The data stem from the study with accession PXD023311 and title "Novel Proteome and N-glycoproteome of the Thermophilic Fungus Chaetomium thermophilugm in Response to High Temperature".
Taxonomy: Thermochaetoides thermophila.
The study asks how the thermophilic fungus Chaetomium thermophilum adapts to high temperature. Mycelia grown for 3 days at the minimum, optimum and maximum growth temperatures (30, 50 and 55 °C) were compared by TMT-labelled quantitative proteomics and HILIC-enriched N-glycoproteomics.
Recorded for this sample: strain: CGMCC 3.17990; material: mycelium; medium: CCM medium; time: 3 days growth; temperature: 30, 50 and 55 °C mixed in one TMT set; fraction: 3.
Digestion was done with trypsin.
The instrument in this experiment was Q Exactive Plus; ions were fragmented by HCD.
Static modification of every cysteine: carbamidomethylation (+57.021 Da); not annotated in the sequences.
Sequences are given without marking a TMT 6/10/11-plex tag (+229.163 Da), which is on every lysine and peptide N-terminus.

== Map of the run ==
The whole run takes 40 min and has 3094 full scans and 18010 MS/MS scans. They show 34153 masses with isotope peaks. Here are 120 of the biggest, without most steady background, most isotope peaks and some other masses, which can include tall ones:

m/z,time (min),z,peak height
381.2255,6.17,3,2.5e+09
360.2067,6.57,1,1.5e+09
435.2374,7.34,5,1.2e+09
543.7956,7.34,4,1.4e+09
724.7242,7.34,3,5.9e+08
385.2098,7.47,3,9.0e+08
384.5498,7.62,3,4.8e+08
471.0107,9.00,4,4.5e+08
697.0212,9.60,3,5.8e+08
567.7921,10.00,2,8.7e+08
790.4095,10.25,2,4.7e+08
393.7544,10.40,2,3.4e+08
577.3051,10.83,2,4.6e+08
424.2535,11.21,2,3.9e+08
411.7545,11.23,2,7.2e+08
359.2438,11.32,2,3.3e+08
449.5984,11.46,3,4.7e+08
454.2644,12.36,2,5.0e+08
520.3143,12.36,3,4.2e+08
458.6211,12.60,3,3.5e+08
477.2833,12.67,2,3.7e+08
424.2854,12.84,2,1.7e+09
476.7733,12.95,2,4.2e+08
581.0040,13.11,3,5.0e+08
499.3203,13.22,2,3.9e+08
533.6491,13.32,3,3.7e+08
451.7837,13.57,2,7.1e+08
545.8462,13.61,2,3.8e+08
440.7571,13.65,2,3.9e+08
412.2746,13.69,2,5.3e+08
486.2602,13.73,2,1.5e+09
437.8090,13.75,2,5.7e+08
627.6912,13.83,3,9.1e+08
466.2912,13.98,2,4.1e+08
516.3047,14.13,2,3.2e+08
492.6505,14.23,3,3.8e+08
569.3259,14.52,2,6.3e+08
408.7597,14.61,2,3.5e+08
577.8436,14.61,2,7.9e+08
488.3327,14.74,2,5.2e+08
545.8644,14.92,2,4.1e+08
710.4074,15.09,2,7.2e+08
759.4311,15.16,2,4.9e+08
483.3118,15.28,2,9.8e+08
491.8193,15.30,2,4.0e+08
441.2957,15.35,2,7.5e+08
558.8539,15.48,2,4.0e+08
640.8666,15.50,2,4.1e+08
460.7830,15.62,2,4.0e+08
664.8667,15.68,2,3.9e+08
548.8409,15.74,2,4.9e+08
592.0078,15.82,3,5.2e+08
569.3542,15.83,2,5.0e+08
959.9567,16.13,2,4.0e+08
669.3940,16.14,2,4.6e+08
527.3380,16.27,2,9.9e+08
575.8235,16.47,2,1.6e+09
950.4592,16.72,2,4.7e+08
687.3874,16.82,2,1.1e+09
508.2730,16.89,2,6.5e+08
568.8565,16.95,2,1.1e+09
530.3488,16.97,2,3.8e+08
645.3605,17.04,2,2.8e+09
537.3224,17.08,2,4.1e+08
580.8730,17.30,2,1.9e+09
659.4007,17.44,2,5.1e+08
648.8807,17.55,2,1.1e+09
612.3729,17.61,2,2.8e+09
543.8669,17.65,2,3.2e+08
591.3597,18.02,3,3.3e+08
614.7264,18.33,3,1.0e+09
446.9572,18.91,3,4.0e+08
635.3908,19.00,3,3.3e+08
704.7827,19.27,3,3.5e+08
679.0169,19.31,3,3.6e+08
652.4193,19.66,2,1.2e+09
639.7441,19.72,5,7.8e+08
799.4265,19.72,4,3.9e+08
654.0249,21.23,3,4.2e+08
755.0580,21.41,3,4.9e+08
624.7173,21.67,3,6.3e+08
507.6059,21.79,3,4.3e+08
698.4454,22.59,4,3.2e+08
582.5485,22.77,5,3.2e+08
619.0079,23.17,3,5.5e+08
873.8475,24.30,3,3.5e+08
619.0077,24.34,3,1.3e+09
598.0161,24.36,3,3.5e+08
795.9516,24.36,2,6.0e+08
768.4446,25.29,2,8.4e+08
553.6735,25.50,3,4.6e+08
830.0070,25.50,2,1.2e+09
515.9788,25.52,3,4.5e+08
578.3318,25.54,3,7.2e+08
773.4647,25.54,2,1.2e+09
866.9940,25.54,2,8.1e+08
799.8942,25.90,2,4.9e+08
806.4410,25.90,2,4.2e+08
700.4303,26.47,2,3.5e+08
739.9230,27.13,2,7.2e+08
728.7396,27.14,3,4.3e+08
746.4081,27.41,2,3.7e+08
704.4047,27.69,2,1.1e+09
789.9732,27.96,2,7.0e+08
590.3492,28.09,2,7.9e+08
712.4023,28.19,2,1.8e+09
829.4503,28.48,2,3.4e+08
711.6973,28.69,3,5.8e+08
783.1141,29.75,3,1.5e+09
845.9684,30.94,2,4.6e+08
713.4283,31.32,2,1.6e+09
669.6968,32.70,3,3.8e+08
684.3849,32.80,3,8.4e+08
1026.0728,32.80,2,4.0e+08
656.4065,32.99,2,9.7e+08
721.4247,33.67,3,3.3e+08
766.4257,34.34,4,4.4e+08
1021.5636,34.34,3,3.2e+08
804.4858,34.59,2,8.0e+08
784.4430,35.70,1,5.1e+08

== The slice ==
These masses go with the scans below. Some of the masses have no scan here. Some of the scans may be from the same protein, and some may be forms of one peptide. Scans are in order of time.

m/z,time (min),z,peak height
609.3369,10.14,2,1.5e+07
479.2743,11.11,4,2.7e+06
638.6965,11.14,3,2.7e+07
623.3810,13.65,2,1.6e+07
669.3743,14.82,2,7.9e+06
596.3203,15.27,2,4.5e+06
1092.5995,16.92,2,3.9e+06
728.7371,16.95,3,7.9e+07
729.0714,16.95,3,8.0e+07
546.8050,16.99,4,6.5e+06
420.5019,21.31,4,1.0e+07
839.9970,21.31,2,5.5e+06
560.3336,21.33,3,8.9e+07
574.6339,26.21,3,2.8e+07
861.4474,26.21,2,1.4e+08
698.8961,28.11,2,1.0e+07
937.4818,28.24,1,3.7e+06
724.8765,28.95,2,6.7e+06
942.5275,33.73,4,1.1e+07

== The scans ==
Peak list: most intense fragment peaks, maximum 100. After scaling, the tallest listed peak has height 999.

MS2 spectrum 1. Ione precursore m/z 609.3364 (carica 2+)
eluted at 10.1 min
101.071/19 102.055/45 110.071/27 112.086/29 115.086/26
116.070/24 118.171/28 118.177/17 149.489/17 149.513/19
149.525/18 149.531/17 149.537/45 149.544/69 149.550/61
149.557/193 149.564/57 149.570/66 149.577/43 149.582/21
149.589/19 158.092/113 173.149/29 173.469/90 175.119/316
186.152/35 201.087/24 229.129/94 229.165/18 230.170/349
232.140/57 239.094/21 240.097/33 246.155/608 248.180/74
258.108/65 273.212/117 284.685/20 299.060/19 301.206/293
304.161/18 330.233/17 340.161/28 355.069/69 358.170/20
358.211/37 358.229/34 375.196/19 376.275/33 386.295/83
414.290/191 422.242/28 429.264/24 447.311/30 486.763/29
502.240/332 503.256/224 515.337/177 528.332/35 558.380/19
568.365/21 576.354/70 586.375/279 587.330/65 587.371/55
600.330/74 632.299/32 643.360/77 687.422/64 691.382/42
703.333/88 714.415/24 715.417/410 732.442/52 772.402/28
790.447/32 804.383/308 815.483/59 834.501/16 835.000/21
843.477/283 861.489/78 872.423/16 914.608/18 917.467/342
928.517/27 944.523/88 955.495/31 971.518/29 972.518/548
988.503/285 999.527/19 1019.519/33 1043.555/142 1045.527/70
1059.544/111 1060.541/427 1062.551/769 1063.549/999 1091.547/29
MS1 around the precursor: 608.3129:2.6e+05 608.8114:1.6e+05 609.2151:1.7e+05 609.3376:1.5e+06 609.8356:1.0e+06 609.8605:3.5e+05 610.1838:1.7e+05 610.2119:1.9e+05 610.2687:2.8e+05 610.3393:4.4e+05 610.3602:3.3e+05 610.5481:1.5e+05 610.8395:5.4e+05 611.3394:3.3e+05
Interpretation: AITAEQEAR
Probability: 99%
Source protein: carnosine N-methyltransferase (CTHT_0068100, G0SGZ4, Chaetomium thermophilum)
Peak labels: 101.071 imm Q | 102.055 imm E | 112.086 imm R-17 | 158.092 y1-17 | 175.119 y1 | 201.087 int(AE) | 229.129 y2-17 | 230.170 intact tag | 240.097 int(EQ-18) | 246.155 y2 | 258.108 int(EQ) | 273.212 a1 | 301.206 b1 | 358.170 y3-17 | 375.196 y3 | 386.295 a2 | 414.290 b2 | 503.256 y4 | 515.337 b3 | 558.380 a4 | 568.365 b4-18 | 586.375 b4 | 600.330 precursor-18(2+) | 632.299 y5 | 687.422 a5 | 703.333 y6 | 715.417 b5 | 804.383 y7 | 815.483 a6 | 843.477 b6 | 917.467 y8 | 944.523 a7 | 955.495 b7-17 | 972.518 b7 | 1043.555 b8

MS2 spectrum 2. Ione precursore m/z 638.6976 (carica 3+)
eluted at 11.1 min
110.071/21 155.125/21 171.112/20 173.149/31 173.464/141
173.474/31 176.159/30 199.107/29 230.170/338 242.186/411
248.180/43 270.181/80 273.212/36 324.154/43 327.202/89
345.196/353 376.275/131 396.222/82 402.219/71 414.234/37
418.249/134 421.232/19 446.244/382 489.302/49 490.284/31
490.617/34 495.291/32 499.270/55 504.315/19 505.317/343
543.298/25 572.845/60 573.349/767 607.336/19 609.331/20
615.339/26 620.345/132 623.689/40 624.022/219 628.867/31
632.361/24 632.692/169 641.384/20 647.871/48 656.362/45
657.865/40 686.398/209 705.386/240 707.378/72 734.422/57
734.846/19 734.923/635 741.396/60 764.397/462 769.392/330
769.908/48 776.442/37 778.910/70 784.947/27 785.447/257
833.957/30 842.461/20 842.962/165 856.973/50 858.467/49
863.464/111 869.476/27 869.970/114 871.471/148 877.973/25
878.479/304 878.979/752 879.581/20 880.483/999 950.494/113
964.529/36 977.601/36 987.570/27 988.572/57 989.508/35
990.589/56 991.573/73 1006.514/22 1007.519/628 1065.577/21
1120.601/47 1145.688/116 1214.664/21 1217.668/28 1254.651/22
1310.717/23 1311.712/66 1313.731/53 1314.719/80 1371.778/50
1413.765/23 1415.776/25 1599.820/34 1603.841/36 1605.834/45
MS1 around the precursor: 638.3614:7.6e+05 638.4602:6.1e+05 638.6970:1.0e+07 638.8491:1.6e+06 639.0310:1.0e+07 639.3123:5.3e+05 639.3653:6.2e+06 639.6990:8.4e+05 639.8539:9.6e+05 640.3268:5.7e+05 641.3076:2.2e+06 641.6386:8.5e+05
Interpretation: DTPPEPAKDEK
Probability: 99%
Source protein: Polyadenylate-binding protein (CTHT_0042990, G0SAP2, Chaetomium thermophilum)
Peak labels: 230.170 intact tag | 324.154 int(PPE) | 345.196 b1 | 376.275 y1 | 418.249 a2 | 446.244 b2 | 489.302 y4(2+) | 490.284 y9(3+) | 490.617 y9(3+) iso1 | 505.317 y2 | 543.298 b3 | 573.349 y6(2+) | 620.345 y3 | 628.867 y7-18(2+) | 632.692 precursor-18(3+) | 641.384 int(PAKD) | 647.871 b8(2+) | 686.398 y8(2+) | 705.386 b9(2+) | 734.923 y9(2+) | 741.396 a5 | 769.392 b5 | 769.908 b10(2+) | 776.442 y10-18(2+) | 785.447 y10(2+) | 977.601 y4 | 1145.688 y6 | 1371.778 y8

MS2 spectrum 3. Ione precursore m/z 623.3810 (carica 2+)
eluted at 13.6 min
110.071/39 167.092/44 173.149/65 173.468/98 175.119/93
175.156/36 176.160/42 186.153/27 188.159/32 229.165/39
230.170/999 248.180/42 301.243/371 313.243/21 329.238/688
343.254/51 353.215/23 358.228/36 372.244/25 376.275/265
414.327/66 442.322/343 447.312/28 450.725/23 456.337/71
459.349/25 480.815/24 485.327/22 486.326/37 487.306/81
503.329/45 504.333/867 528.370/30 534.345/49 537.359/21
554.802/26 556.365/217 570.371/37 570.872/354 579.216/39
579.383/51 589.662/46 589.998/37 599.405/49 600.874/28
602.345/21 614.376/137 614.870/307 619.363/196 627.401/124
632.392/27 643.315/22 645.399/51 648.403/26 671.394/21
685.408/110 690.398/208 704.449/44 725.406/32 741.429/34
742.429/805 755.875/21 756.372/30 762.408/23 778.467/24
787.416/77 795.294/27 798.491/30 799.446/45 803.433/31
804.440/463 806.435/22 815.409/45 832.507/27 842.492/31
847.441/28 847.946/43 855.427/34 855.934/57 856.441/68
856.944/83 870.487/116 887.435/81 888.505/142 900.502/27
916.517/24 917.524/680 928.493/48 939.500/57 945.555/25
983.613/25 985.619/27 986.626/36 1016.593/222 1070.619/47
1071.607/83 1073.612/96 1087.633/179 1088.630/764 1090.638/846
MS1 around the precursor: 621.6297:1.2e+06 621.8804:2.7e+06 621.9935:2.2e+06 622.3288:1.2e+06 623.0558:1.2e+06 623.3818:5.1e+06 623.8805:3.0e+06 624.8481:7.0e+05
Interpretation: VINADQK
Probability: 95%
Source protein: YAG7-like dimerisation domain-containing protein (CTHT_0006480, G0RYF2, Chaetomium thermophilum)
Peak labels: 230.170 intact tag | 301.243 a1 | 329.238 b1 | 376.275 y1 | 414.327 a2 | 442.322 b2 | 486.326 y2-18 | 487.306 y2-17 | 504.333 y2 | 528.370 a3 | 556.365 b3 | 599.405 a4 | 614.376 precursor-18(2+) | 614.870 precursor-17(2+) | 619.363 y3 | 627.401 b4 | 690.398 y4 | 725.406 b5-17 | 742.429 b5 | 787.416 y5-17 | 804.440 y5 | 842.492 a6 | 870.487 b6 | 900.502 y6-17 | 917.524 y6

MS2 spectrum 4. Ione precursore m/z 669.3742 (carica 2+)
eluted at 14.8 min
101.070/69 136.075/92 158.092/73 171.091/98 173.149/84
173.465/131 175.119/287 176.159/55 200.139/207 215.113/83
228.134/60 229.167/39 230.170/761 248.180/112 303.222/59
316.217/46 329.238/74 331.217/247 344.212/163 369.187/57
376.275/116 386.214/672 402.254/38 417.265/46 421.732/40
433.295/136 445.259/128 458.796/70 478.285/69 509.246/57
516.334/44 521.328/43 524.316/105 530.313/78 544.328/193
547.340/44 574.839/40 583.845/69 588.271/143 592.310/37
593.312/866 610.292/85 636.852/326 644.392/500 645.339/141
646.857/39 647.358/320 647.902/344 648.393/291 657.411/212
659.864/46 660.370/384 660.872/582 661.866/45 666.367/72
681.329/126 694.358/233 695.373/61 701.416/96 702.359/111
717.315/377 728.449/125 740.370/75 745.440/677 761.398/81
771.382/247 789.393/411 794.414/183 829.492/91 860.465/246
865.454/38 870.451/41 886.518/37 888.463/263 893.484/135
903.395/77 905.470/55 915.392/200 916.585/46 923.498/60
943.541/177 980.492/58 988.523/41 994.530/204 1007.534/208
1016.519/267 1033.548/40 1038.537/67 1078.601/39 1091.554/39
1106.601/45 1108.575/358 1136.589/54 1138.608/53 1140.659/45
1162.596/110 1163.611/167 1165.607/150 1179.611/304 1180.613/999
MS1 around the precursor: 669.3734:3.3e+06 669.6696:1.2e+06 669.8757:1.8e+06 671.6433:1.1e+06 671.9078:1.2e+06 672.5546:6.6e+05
Interpretation: TFDTPNGK
Probability: 99%
Source protein: homoisocitrate dehydrogenase (CTHT_0055150, G0SBX6, Chaetomium thermophilum)
Peak labels: 230.170 intact tag | 303.222 a1 | 331.217 b1 | 376.275 y1 | 421.732 y6-18(2+) | 433.295 y2 | 478.285 b2 | 530.313 y3-17 | 547.340 y3 | 593.312 b3 | 644.392 y4 | 660.370 precursor-18(2+) | 660.872 precursor-18(2+) iso1 | 666.367 a4 | 694.358 b4 | 745.440 y5 | 860.465 y6 | 1007.534 y7

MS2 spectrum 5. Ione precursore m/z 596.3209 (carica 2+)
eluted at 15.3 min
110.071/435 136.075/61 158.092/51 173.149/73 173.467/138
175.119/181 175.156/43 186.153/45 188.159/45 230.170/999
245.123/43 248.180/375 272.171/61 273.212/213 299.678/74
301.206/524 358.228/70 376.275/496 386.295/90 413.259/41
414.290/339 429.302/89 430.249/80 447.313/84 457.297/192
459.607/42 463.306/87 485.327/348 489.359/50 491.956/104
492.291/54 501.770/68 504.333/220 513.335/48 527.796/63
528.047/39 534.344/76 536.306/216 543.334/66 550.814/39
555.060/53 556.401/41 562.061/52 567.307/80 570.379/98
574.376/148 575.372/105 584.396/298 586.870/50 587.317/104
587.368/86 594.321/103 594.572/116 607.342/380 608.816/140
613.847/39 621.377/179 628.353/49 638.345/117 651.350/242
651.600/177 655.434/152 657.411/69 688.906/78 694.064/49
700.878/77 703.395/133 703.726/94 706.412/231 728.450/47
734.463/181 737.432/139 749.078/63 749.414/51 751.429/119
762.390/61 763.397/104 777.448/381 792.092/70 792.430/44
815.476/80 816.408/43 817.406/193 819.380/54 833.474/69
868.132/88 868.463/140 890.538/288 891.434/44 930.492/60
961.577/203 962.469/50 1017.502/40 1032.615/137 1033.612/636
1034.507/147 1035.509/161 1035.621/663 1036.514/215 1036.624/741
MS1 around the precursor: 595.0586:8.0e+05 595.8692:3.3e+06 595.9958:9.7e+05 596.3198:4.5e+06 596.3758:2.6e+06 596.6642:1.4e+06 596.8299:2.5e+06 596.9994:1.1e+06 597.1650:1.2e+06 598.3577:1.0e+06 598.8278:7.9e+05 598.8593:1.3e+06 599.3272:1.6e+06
Interpretation: AELCNLSR
Probability: 90%
Source protein: Putative rab guanyl-nucleotide exchange factor (CTHT_0000130, G0RXR6, Chaetomium thermophilum)
Peak labels: 158.092 y1-17 | 175.119 y1 | 230.170 intact tag | 245.123 y2-17 | 273.212 a1 | 301.206 b1 | 430.249 b2 | 543.334 b3 | 587.317 precursor-18(2+) | 762.390 y6 | 817.406 b5 | 891.434 y7 | 930.492 b6
Probable second peptide in the scan: AGVLSASK [z=2] - 358.228 b2 | 376.275 y1 | 457.297 b3 | 463.306 y2 | 534.344 y3 | 570.379 b4 | 621.377 y4 | 657.411 b5 | 728.450 b6 | 734.463 y5 | 815.476 b7

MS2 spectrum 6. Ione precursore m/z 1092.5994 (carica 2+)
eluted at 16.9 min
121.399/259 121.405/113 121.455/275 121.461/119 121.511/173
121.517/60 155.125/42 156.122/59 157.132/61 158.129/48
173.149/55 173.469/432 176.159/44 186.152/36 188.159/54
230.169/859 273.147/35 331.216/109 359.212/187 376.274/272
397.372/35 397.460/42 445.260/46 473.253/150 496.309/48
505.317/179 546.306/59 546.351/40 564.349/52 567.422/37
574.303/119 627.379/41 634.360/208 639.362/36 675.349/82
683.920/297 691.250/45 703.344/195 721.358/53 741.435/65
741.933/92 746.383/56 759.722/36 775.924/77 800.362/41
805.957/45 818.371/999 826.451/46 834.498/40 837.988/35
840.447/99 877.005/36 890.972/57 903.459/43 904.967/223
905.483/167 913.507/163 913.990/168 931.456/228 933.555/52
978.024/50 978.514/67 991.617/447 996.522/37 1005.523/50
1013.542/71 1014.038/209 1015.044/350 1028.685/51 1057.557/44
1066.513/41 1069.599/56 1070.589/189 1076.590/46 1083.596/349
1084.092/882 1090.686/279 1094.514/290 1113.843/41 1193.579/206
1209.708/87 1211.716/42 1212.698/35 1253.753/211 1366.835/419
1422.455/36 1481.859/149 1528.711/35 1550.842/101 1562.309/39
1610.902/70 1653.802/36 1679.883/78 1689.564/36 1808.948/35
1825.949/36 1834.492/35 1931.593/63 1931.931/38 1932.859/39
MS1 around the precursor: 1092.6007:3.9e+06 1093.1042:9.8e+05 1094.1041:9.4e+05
Interpretation: ENTEDLYVKEEK
Probability: 99%
Source protein: homoisocitrate dehydrogenase (CTHT_0055150, G0SBX6, Chaetomium thermophilum)
Peak labels: 230.169 intact tag | 331.216 a1 | 359.212 b1 | 376.274 y1 | 445.260 a2 | 473.253 b2 | 505.317 y2 | 546.306 a3 | 574.303 b3 | 627.379 y6(2+) | 634.360 y3 | 675.349 a4 | 683.920 y7(2+) | 703.344 b4 | 741.435 y8(2+) | 741.933 y8(2+) iso1 | 775.924 b9(2+) | 800.362 b5-18 | 805.957 y9(2+) | 818.371 b5 | 840.447 b10(2+) | 903.459 a6 | 904.967 b11(2+) | 913.507 y11(2+) | 931.456 b6 | 991.617 y4 | 1083.596 precursor-18(2+) | 1084.092 precursor-17(2+) | 1090.686 y5 | 1094.514 b7 | 1193.579 b8 | 1253.753 y6 | 1366.835 y7 | 1481.859 y8 | 1550.842 b9 | 1610.902 y9 | 1679.883 b10

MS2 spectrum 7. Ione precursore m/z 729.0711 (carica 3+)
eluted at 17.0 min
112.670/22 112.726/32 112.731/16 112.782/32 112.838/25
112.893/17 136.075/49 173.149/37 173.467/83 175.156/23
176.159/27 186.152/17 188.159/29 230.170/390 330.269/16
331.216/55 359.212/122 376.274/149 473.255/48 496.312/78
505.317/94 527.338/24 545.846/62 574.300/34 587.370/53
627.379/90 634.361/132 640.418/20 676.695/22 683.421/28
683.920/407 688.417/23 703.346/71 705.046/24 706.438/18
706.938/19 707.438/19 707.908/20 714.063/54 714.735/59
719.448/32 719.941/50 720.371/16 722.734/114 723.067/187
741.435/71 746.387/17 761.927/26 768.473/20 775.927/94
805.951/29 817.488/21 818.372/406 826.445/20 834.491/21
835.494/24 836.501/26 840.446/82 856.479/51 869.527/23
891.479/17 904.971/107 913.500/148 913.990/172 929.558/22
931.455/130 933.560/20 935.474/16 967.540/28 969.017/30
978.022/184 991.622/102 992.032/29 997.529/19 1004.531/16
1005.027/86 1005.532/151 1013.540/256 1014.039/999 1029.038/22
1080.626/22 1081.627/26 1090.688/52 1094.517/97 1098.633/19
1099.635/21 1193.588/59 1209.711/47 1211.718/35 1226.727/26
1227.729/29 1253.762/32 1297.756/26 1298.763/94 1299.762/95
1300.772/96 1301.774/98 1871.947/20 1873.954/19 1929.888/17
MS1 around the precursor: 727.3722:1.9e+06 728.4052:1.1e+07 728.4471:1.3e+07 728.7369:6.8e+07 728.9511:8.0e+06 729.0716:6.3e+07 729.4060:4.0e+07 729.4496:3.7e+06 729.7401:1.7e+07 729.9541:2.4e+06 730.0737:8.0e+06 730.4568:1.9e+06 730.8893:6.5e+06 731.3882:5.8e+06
Interpretation: ENTEDLYVKEEK with an M+1 precursor
Probability: 99%
Source protein: homoisocitrate dehydrogenase (CTHT_0055150, G0SBX6, Chaetomium thermophilum)
Peak labels: 136.075 imm Y | 230.170 intact tag | 331.216 a1 | 359.212 b1 | 376.274 y1 | 473.255 b2 | 496.312 y4(2+) | 505.317 y2 | 545.846 y5(2+) | 574.300 b3 | 627.379 y6(2+) | 634.361 y3 | 683.920 y7(2+) | 703.346 b4 | 722.734 precursor-18(3+) | 723.067 precursor-17(3+) | 741.435 y8(2+) | 775.927 b9(2+) | 805.951 y9(2+) | 818.372 b5 | 840.446 b10(2+) | 856.479 y10(2+) | 904.971 b11(2+) | 913.500 y11(2+) | 931.455 b6 | 991.622 y4 | 1090.688 y5 | 1094.517 b7 | 1193.588 b8

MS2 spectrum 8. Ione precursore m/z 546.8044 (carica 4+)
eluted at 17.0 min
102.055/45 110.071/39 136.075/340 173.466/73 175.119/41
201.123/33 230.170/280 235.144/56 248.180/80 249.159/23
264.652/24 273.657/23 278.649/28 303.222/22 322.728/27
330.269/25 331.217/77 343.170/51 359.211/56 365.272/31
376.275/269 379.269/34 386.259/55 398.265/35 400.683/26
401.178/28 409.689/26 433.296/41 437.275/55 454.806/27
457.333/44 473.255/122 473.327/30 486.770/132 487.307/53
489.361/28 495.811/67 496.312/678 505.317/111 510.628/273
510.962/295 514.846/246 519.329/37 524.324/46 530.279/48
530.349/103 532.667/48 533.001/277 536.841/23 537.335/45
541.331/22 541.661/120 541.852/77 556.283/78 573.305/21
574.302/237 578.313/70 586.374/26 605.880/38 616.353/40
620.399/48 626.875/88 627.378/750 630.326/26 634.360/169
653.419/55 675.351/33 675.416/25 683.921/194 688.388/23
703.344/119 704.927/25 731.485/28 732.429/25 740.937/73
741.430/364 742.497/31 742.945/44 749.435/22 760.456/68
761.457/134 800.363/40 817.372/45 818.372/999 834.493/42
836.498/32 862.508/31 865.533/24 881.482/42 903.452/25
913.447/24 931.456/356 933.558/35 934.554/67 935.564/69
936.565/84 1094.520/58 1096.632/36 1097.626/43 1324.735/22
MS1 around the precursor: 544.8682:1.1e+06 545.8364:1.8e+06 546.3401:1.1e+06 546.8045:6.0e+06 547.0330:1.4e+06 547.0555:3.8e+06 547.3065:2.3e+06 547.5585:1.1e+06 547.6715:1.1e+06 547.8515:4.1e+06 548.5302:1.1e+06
The same neutral mass as scan 6, at another charge and at about the same time. Recurring here: that scan's b6, b7, y1, y2, y3, y6(2+), y7(2+) and y8(2+).
Interpretation: ENTEDLYVKEEK
Probability: 99%
Source protein: homoisocitrate dehydrogenase (CTHT_0055150, G0SBX6, Chaetomium thermophilum)
Peak labels: 102.055 imm E | 136.075 imm Y | 230.170 intact tag | 359.211 b1 | 376.275 y1 | 457.333 int(VK) | 473.255 b2 | 487.307 y2-18 | 496.312 y4(2+) | 505.317 y2 | 536.841 y5-18(2+) | 537.335 y5-17(2+) | 574.302 b3 | 586.374 int(VKE) | 616.353 y3-18 | 620.399 int(YVK) | 627.378 y6(2+) | 634.360 y3 | 675.351 a4 | 683.921 y7(2+) | 703.344 b4 | 732.429 y8-18(2+) | 741.430 y8(2+) | 749.435 int(YVKE) | 800.363 b5-18 | 818.372 b5 | 913.447 b6-18 | 931.456 b6 | 1094.520 b7

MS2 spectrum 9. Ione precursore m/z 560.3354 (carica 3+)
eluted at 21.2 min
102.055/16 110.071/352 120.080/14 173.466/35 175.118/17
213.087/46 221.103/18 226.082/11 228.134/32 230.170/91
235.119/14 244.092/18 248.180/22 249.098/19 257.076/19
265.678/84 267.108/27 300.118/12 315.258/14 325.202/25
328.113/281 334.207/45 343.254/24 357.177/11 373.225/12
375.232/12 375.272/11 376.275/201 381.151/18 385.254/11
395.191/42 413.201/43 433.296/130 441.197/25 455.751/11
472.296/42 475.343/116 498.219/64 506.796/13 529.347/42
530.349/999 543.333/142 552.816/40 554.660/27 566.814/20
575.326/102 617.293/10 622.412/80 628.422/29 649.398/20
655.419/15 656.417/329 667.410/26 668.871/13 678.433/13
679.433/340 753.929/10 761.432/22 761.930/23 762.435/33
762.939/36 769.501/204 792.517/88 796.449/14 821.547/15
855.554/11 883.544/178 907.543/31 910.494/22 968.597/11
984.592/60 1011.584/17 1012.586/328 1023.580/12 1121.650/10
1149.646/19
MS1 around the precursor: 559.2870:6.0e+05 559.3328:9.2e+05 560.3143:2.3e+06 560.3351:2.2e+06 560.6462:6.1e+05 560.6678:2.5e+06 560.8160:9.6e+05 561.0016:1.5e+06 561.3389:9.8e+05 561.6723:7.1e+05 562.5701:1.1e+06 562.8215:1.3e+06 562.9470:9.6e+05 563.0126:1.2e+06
Interpretation: IEAIINEHPGK
Probability: 99%
Source protein: YAG7-like dimerisation domain-containing protein (CTHT_0006480, G0RYF2, Chaetomium thermophilum)
Peak labels: 102.055 imm E | 110.071 imm H | 226.082 int(NE-18) | 228.134 int(IN) | 230.170 intact tag | 235.119 int(HP) | 244.092 int(NE) | 249.098 int(EH-18) | 265.678 y3(2+) | 267.108 int(EH) | 315.258 a1 | 334.207 y4(2+) | 343.254 b1 | 357.177 int(INE) | 376.275 y1 | 381.151 int(NEH) | 433.296 y2 | 455.751 y6(2+) | 472.296 b2 | 530.349 y3 | 543.333 b3 | 554.660 precursor-17(3+) | 566.814 b8-17(2+) | 575.326 b8(2+) | 628.422 a4 | 649.398 y4-18 | 656.417 b4 | 667.410 y4 | 668.871 y10(2+) | 769.501 b5 | 796.449 y5 | 855.554 a6 | 883.544 b6 | 910.494 y6 | 984.592 a7 | 1012.586 b7 | 1023.580 y7 | 1121.650 a8 | 1149.646 b8

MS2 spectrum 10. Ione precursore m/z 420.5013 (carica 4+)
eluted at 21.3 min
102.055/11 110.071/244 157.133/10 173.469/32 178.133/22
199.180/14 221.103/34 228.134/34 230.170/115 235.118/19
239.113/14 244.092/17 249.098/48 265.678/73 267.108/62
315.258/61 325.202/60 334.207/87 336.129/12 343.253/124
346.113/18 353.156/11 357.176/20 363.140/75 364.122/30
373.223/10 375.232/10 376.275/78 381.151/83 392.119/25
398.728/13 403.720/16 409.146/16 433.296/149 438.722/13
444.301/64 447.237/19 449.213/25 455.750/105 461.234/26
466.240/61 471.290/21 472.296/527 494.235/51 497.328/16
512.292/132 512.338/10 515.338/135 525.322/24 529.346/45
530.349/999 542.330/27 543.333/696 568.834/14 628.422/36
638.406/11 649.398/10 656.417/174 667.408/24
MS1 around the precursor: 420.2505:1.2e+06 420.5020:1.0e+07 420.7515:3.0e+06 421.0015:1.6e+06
Same neutral mass as scan 9, in a different charge state and at about the same time. The peaks in common include scan 9's b4, y1, y2, y3, y3(2+), y4, y4(2+) and y6(2+).
Interpretation: IEAIINEHPGK
Probability: 99%
Source protein: YAG7-like dimerisation domain-containing protein (CTHT_0006480, G0RYF2, Chaetomium thermophilum)
Peak labels: 102.055 imm E | 110.071 imm H | 228.134 int(IN) | 230.170 intact tag | 235.118 int(HP) | 239.113 int(EH-28) | 244.092 int(NE) | 249.098 int(EH-18) | 265.678 y3(2+) | 267.108 int(EH) | 315.258 a1 | 334.207 y4(2+) | 343.253 b1 | 357.176 int(INE) | 363.140 int(NEH-18) | 376.275 y1 | 381.151 int(NEH) | 398.728 y5(2+) | 433.296 y2 | 444.301 a2 | 447.237 y6-17(2+) | 455.750 y6(2+) | 472.296 b2 | 494.235 int(INEH) | 512.292 y7(2+) | 512.338 y3-18 | 515.338 a3 | 525.322 b3-18 | 530.349 y3 | 543.333 b3 | 568.834 y8(2+) | 628.422 a4 | 638.406 b4-18 | 649.398 y4-18 | 656.417 b4 | 667.408 y4

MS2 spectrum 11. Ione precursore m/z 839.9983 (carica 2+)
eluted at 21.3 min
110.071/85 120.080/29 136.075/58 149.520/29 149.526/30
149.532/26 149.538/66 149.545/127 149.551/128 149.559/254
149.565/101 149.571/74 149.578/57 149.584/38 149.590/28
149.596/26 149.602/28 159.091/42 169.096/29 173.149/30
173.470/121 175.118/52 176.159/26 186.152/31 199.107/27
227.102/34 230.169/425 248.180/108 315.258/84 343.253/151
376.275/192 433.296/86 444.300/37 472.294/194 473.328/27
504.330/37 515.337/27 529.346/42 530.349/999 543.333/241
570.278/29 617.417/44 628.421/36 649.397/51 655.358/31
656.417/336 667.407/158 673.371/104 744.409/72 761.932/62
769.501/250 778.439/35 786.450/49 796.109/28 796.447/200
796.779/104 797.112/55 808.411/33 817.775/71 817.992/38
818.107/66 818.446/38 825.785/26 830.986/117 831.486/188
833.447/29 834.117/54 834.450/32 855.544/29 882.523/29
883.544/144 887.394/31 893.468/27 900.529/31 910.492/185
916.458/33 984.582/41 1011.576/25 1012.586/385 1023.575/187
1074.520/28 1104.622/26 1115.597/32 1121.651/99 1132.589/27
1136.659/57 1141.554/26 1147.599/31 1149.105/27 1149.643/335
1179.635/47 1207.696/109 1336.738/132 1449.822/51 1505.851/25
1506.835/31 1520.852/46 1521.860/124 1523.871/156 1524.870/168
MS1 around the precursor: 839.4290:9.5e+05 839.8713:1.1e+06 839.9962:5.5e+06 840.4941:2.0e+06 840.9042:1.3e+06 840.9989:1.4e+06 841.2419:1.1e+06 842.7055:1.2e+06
Same neutral mass as scan 9, at another charge and at about the same time. The peaks in common include that scan's b8, y1, y2, y3, y4, y5, y6 and y7.
Interpretation: IEAIINEHPGK
Probability: 99%
Source protein: YAG7-like dimerisation domain-containing protein (CTHT_0006480, G0RYF2, Chaetomium thermophilum)
Peak labels: 110.071 imm H | 230.169 intact tag | 315.258 a1 | 343.253 b1 | 376.275 y1 | 433.296 y2 | 444.300 a2 | 472.294 b2 | 515.337 a3 | 530.349 y3 | 543.333 b3 | 628.421 a4 | 649.397 y4-18 | 656.417 b4 | 667.407 y4 | 769.501 b5 | 778.439 y5-18 | 796.447 y5 | 830.986 precursor-18(2+) | 831.486 precursor-17(2+) | 855.544 a6 | 883.544 b6 | 893.468 y6-17 | 910.492 y6 | 1012.586 b7 | 1023.575 y7 | 1121.651 a8 | 1136.659 y8 | 1149.643 b8 | 1207.696 y9 | 1336.738 y10

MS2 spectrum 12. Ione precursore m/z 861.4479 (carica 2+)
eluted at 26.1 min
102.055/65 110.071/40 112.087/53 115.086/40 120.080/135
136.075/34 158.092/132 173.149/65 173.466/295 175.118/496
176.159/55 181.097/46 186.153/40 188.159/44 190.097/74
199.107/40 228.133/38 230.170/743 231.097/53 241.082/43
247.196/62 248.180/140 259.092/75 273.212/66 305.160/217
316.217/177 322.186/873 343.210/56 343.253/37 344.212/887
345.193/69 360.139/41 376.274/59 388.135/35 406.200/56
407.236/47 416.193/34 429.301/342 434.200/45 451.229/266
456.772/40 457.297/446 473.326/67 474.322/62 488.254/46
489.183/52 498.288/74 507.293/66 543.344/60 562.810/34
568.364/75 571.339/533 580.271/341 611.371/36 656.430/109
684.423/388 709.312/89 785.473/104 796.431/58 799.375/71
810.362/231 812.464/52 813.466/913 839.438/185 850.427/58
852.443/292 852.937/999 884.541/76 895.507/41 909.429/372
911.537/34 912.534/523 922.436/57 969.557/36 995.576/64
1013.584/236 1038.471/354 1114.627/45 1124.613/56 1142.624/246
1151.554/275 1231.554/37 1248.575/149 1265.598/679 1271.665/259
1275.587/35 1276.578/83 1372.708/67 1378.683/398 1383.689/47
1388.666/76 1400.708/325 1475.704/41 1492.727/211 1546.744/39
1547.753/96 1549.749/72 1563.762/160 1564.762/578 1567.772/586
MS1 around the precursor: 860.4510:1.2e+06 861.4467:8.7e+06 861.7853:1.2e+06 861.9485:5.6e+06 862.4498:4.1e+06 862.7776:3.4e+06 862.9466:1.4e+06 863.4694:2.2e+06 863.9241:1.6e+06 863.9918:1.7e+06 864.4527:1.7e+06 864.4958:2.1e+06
Interpretation: NINLEVTEEEFR
Probability: 99%
Source protein: Polyadenylate-binding protein (CTHT_0042990, G0SAP2, Chaetomium thermophilum)
Peak labels: 102.055 imm E | 112.087 imm R-17 | 120.080 imm F | 158.092 y1-17 | 175.118 y1 | 228.133 int(IN) | 230.170 intact tag | 231.097 int(TE) | 241.082 int(EE-18) | 259.092 int(EE) | 305.160 y2-17 | 316.217 a1 | 322.186 y2 | 344.212 b1 | 360.139 int(TEE) | 388.135 int(EEE) | 429.301 a2 | 434.200 y3-17 | 451.229 y3 | 457.297 b2 | 489.183 int(TEEE) | 543.344 a3 | 571.339 b3 | 580.271 y4 | 656.430 a4 | 684.423 b4 | 709.312 y5 | 785.473 a5 | 810.362 y6 | 813.466 b5 | 852.443 precursor-18(2+) | 852.937 precursor-17(2+) | 884.541 a6 | 895.507 b6-17 | 909.429 y7 | 912.534 b6 | 995.576 b7-18 | 1013.584 b7 | 1038.471 y8 | 1114.627 a8 | 1124.613 b8-18 | 1142.624 b8 | 1151.554 y9 | 1248.575 y10-17 | 1265.598 y10 | 1271.665 b9 | 1372.708 a10 | 1378.683 y11 | 1383.689 b10-17 | 1400.708 b10

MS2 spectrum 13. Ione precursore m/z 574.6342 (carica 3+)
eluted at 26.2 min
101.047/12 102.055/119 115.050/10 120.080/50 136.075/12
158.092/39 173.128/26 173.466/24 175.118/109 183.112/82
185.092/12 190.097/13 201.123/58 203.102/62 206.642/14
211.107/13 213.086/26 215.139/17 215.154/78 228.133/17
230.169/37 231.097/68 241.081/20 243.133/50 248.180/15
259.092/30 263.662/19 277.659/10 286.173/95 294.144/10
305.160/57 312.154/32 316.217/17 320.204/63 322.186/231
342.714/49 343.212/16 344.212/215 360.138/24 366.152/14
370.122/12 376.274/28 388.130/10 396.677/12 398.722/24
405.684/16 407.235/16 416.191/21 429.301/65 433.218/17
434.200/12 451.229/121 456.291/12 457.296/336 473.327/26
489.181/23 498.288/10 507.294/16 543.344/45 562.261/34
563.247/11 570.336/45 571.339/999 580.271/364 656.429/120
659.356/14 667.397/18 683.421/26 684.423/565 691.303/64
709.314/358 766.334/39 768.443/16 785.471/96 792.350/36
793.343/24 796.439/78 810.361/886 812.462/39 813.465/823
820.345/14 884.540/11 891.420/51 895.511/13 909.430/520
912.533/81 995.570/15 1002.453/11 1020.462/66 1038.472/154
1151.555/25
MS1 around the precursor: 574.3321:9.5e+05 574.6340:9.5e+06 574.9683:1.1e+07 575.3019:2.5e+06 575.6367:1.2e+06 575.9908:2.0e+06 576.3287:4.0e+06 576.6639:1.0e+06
The same neutral mass as scan 12, at another charge and at about the same time. Recurring here: scan 12's y2, y3, y4, y5, y6, y7, y8 and y9.
Interpretation: NINLEVTEEEFR
Probability: 99%
Source protein: Polyadenylate-binding protein (CTHT_0042990, G0SAP2, Chaetomium thermophilum)
Peak labels: 102.055 imm E | 120.080 imm F | 158.092 y1-17 | 173.128 int(VT-28) | 175.118 y1 | 183.112 int(VT-18) | 201.123 int(VT) | 203.102 int(TE-28) | 213.086 int(TE-18) | 215.139 int(LE-28) | 228.133 int(IN) | 230.169 intact tag | 231.097 int(TE) | 241.081 int(EE-18) | 243.133 int(LE) | 259.092 int(EE) | 305.160 y2-17 | 316.217 a1 | 322.186 y2 | 344.212 b1 | 360.138 int(TEE) | 396.677 y6-18(2+) | 405.684 y6(2+) | 429.301 a2 | 433.218 y3-18 | 434.200 y3-17 | 451.229 y3 | 457.296 b2 | 489.181 int(TEEE) | 543.344 a3 | 562.261 y4-18 | 563.247 y4-17 | 571.339 b3 | 580.271 y4 | 656.429 a4 | 667.397 b4-17 | 684.423 b4 | 691.303 y5-18 | 709.314 y5 | 785.471 a5 | 792.350 y6-18 | 796.439 b5-17 | 810.361 y6 | 813.465 b5 | 884.540 a6 | 891.420 y7-18 | 895.511 b6-17 | 909.430 y7 | 912.533 b6 | 995.570 b7-18 | 1020.462 y8-18 | 1038.472 y8 | 1151.555 y9

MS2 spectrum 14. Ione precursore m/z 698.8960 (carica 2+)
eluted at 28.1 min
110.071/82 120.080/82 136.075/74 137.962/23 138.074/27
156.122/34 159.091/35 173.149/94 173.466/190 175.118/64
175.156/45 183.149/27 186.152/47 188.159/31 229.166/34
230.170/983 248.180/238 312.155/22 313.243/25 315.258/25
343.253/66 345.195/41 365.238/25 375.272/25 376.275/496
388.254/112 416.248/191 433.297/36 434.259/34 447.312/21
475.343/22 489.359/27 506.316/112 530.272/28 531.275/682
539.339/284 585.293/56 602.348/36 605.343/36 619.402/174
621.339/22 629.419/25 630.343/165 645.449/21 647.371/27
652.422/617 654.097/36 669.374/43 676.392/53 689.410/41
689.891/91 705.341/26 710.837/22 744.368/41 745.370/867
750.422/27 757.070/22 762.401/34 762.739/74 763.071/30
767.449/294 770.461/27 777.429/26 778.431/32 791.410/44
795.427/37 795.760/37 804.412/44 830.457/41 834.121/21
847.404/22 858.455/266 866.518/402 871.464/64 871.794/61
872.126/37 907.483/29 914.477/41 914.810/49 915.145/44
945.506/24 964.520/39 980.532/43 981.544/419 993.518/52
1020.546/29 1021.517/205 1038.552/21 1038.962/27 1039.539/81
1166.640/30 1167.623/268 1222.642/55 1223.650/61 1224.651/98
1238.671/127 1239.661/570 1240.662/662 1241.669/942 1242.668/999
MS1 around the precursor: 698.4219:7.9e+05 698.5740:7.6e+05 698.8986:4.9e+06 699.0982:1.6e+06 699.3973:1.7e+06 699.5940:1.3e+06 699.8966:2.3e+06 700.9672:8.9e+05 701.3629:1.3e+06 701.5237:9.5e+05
Interpretation: WDVDLYK
Probability: 99%
Source protein: 1,3-beta-glucanosyltransferase (CTHT_0068680, G0SH48, Chaetomium thermophilum)
Peak labels: 136.075 imm Y | 159.091 imm W | 230.170 intact tag | 376.275 y1 | 388.254 a1 | 416.248 b1 | 531.275 b2 | 539.339 y2 | 602.348 a3 | 630.343 b3 | 652.422 y3 | 689.891 precursor-18(2+) | 745.370 b4 | 750.422 y4-17 | 767.449 y4 | 830.457 a5 | 858.455 b5 | 866.518 y5 | 964.520 y6-17 | 981.544 y6 | 993.518 a6 | 1021.517 b6

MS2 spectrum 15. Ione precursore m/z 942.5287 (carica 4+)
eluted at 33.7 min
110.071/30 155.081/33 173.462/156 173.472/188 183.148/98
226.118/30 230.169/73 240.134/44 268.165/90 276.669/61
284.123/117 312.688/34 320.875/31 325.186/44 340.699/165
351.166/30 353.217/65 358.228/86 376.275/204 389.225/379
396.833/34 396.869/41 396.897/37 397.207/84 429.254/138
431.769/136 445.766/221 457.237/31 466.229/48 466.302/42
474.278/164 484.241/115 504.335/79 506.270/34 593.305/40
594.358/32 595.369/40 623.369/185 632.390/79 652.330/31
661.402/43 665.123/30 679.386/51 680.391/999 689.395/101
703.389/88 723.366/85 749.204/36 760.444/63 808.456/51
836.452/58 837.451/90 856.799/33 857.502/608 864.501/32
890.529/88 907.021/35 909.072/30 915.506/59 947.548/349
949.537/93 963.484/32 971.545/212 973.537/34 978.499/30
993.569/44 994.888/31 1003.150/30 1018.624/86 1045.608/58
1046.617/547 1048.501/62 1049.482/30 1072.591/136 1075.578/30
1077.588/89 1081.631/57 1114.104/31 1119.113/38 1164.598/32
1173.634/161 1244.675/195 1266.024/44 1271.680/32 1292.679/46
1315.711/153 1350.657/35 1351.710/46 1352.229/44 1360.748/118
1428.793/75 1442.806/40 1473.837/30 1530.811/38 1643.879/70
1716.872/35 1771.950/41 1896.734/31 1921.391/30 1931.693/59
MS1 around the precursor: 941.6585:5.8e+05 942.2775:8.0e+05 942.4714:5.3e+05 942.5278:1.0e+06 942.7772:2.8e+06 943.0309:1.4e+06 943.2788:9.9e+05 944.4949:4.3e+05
Interpretation: GAPPAGPLGVPGELSPAALLQSQLAATTNPQQQK with an M+1 precursor
Probability: 99%
Source protein: Polyadenylate-binding protein (CTHT_0042990, G0SAP2, Chaetomium thermophilum)
Peak labels: 155.081 int(GP) | 226.118 int(PQ) | 230.169 intact tag | 240.134 int(PAA) | 268.165 int(GPL) | 284.123 int(PGE) | 325.186 int(GPLG) | 353.217 int(PAAL) | 358.228 b2 | 376.275 y1 | 397.207 int(PGEL) | 429.254 y5(2+) | 457.237 int(LQSQ) | 466.302 int(PAALL) | 484.241 int(PGELS) | 504.335 y2 | 594.358 int(PAALLQ) | 623.369 b5 | 632.390 y3 | 680.391 b6 | 760.444 y4 | 857.502 y5 | 890.529 b8 | 947.548 b9 | 971.545 y6 | 1018.624 a10 | 1046.617 b10 | 1072.591 y7 | 1119.113 y19(2+) | 1173.634 y8 | 1244.675 y9 | 1315.711 y10 | 1352.229 y24-17(2+) | 1360.748 y24(2+) | 1428.793 y11 | 1442.806 b14 | 1643.879 y13 | 1771.950 y14

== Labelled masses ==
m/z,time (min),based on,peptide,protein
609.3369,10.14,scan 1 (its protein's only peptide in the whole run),AITAEQEAR,carnosine N-methyltransferase (G0SGZ4) (rests on one peptide)
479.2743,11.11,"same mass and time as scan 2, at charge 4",DTPPEPAKDEK,Polyadenylate-binding protein (G0SAP2)
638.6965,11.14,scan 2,DTPPEPAKDEK,Polyadenylate-binding protein (G0SAP2)
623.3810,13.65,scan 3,VINADQK,YAG7-like dimerisation domain-containing protein (G0RYF2)
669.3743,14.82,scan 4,TFDTPNGK,homoisocitrate dehydrogenase (G0SBX6)
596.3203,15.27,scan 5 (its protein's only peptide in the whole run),AELCNLSR,Putative rab guanyl-nucleotide exchange factor (G0RXR6) (rests on one peptide)
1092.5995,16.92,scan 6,ENTEDLYVKEEK,homoisocitrate dehydrogenase (G0SBX6)
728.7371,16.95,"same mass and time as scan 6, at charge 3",ENTEDLYVKEEK,homoisocitrate dehydrogenase (G0SBX6)
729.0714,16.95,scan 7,ENTEDLYVKEEK with an M+1 precursor,homoisocitrate dehydrogenase (G0SBX6)
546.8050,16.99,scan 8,ENTEDLYVKEEK,homoisocitrate dehydrogenase (G0SBX6)
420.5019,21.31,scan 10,IEAIINEHPGK,YAG7-like dimerisation domain-containing protein (G0RYF2)
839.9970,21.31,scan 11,IEAIINEHPGK,YAG7-like dimerisation domain-containing protein (G0RYF2)
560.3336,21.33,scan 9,IEAIINEHPGK,YAG7-like dimerisation domain-containing protein (G0RYF2)
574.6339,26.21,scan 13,NINLEVTEEEFR,Polyadenylate-binding protein (G0SAP2)
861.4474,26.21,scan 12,NINLEVTEEEFR,Polyadenylate-binding protein (G0SAP2)
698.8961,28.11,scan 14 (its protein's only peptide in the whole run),WDVDLYK,"1,3-beta-glucanosyltransferase (G0SH48) (rests on one peptide)"
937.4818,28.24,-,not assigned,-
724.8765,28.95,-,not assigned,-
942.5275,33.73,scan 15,GAPPAGPLGVPGELSPAALLQSQLAATTNPQQQK with an M+1 precursor,Polyadenylate-binding protein (G0SAP2)

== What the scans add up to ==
- Scans 2, 12, 13 and 15: 3 peptides of Polyadenylate-binding protein (CTHT_0042990, G0SAP2, Chaetomium thermophilum). These scans cover residues 255-266, 386-396 and 651-684 of its 777 residues.
- Scans 3, 9, 10 and 11: 2 peptides of YAG7-like dimerisation domain-containing protein (CTHT_0006480, G0RYF2, Chaetomium thermophilum). These scans cover residues 81-91 and 101-107 of its 466 residues.
- Scans 4, 6, 7 and 8: 2 peptides of homoisocitrate dehydrogenase (CTHT_0055150, G0SBX6, Chaetomium thermophilum). These scans cover residues 126-145 of its 359 residues.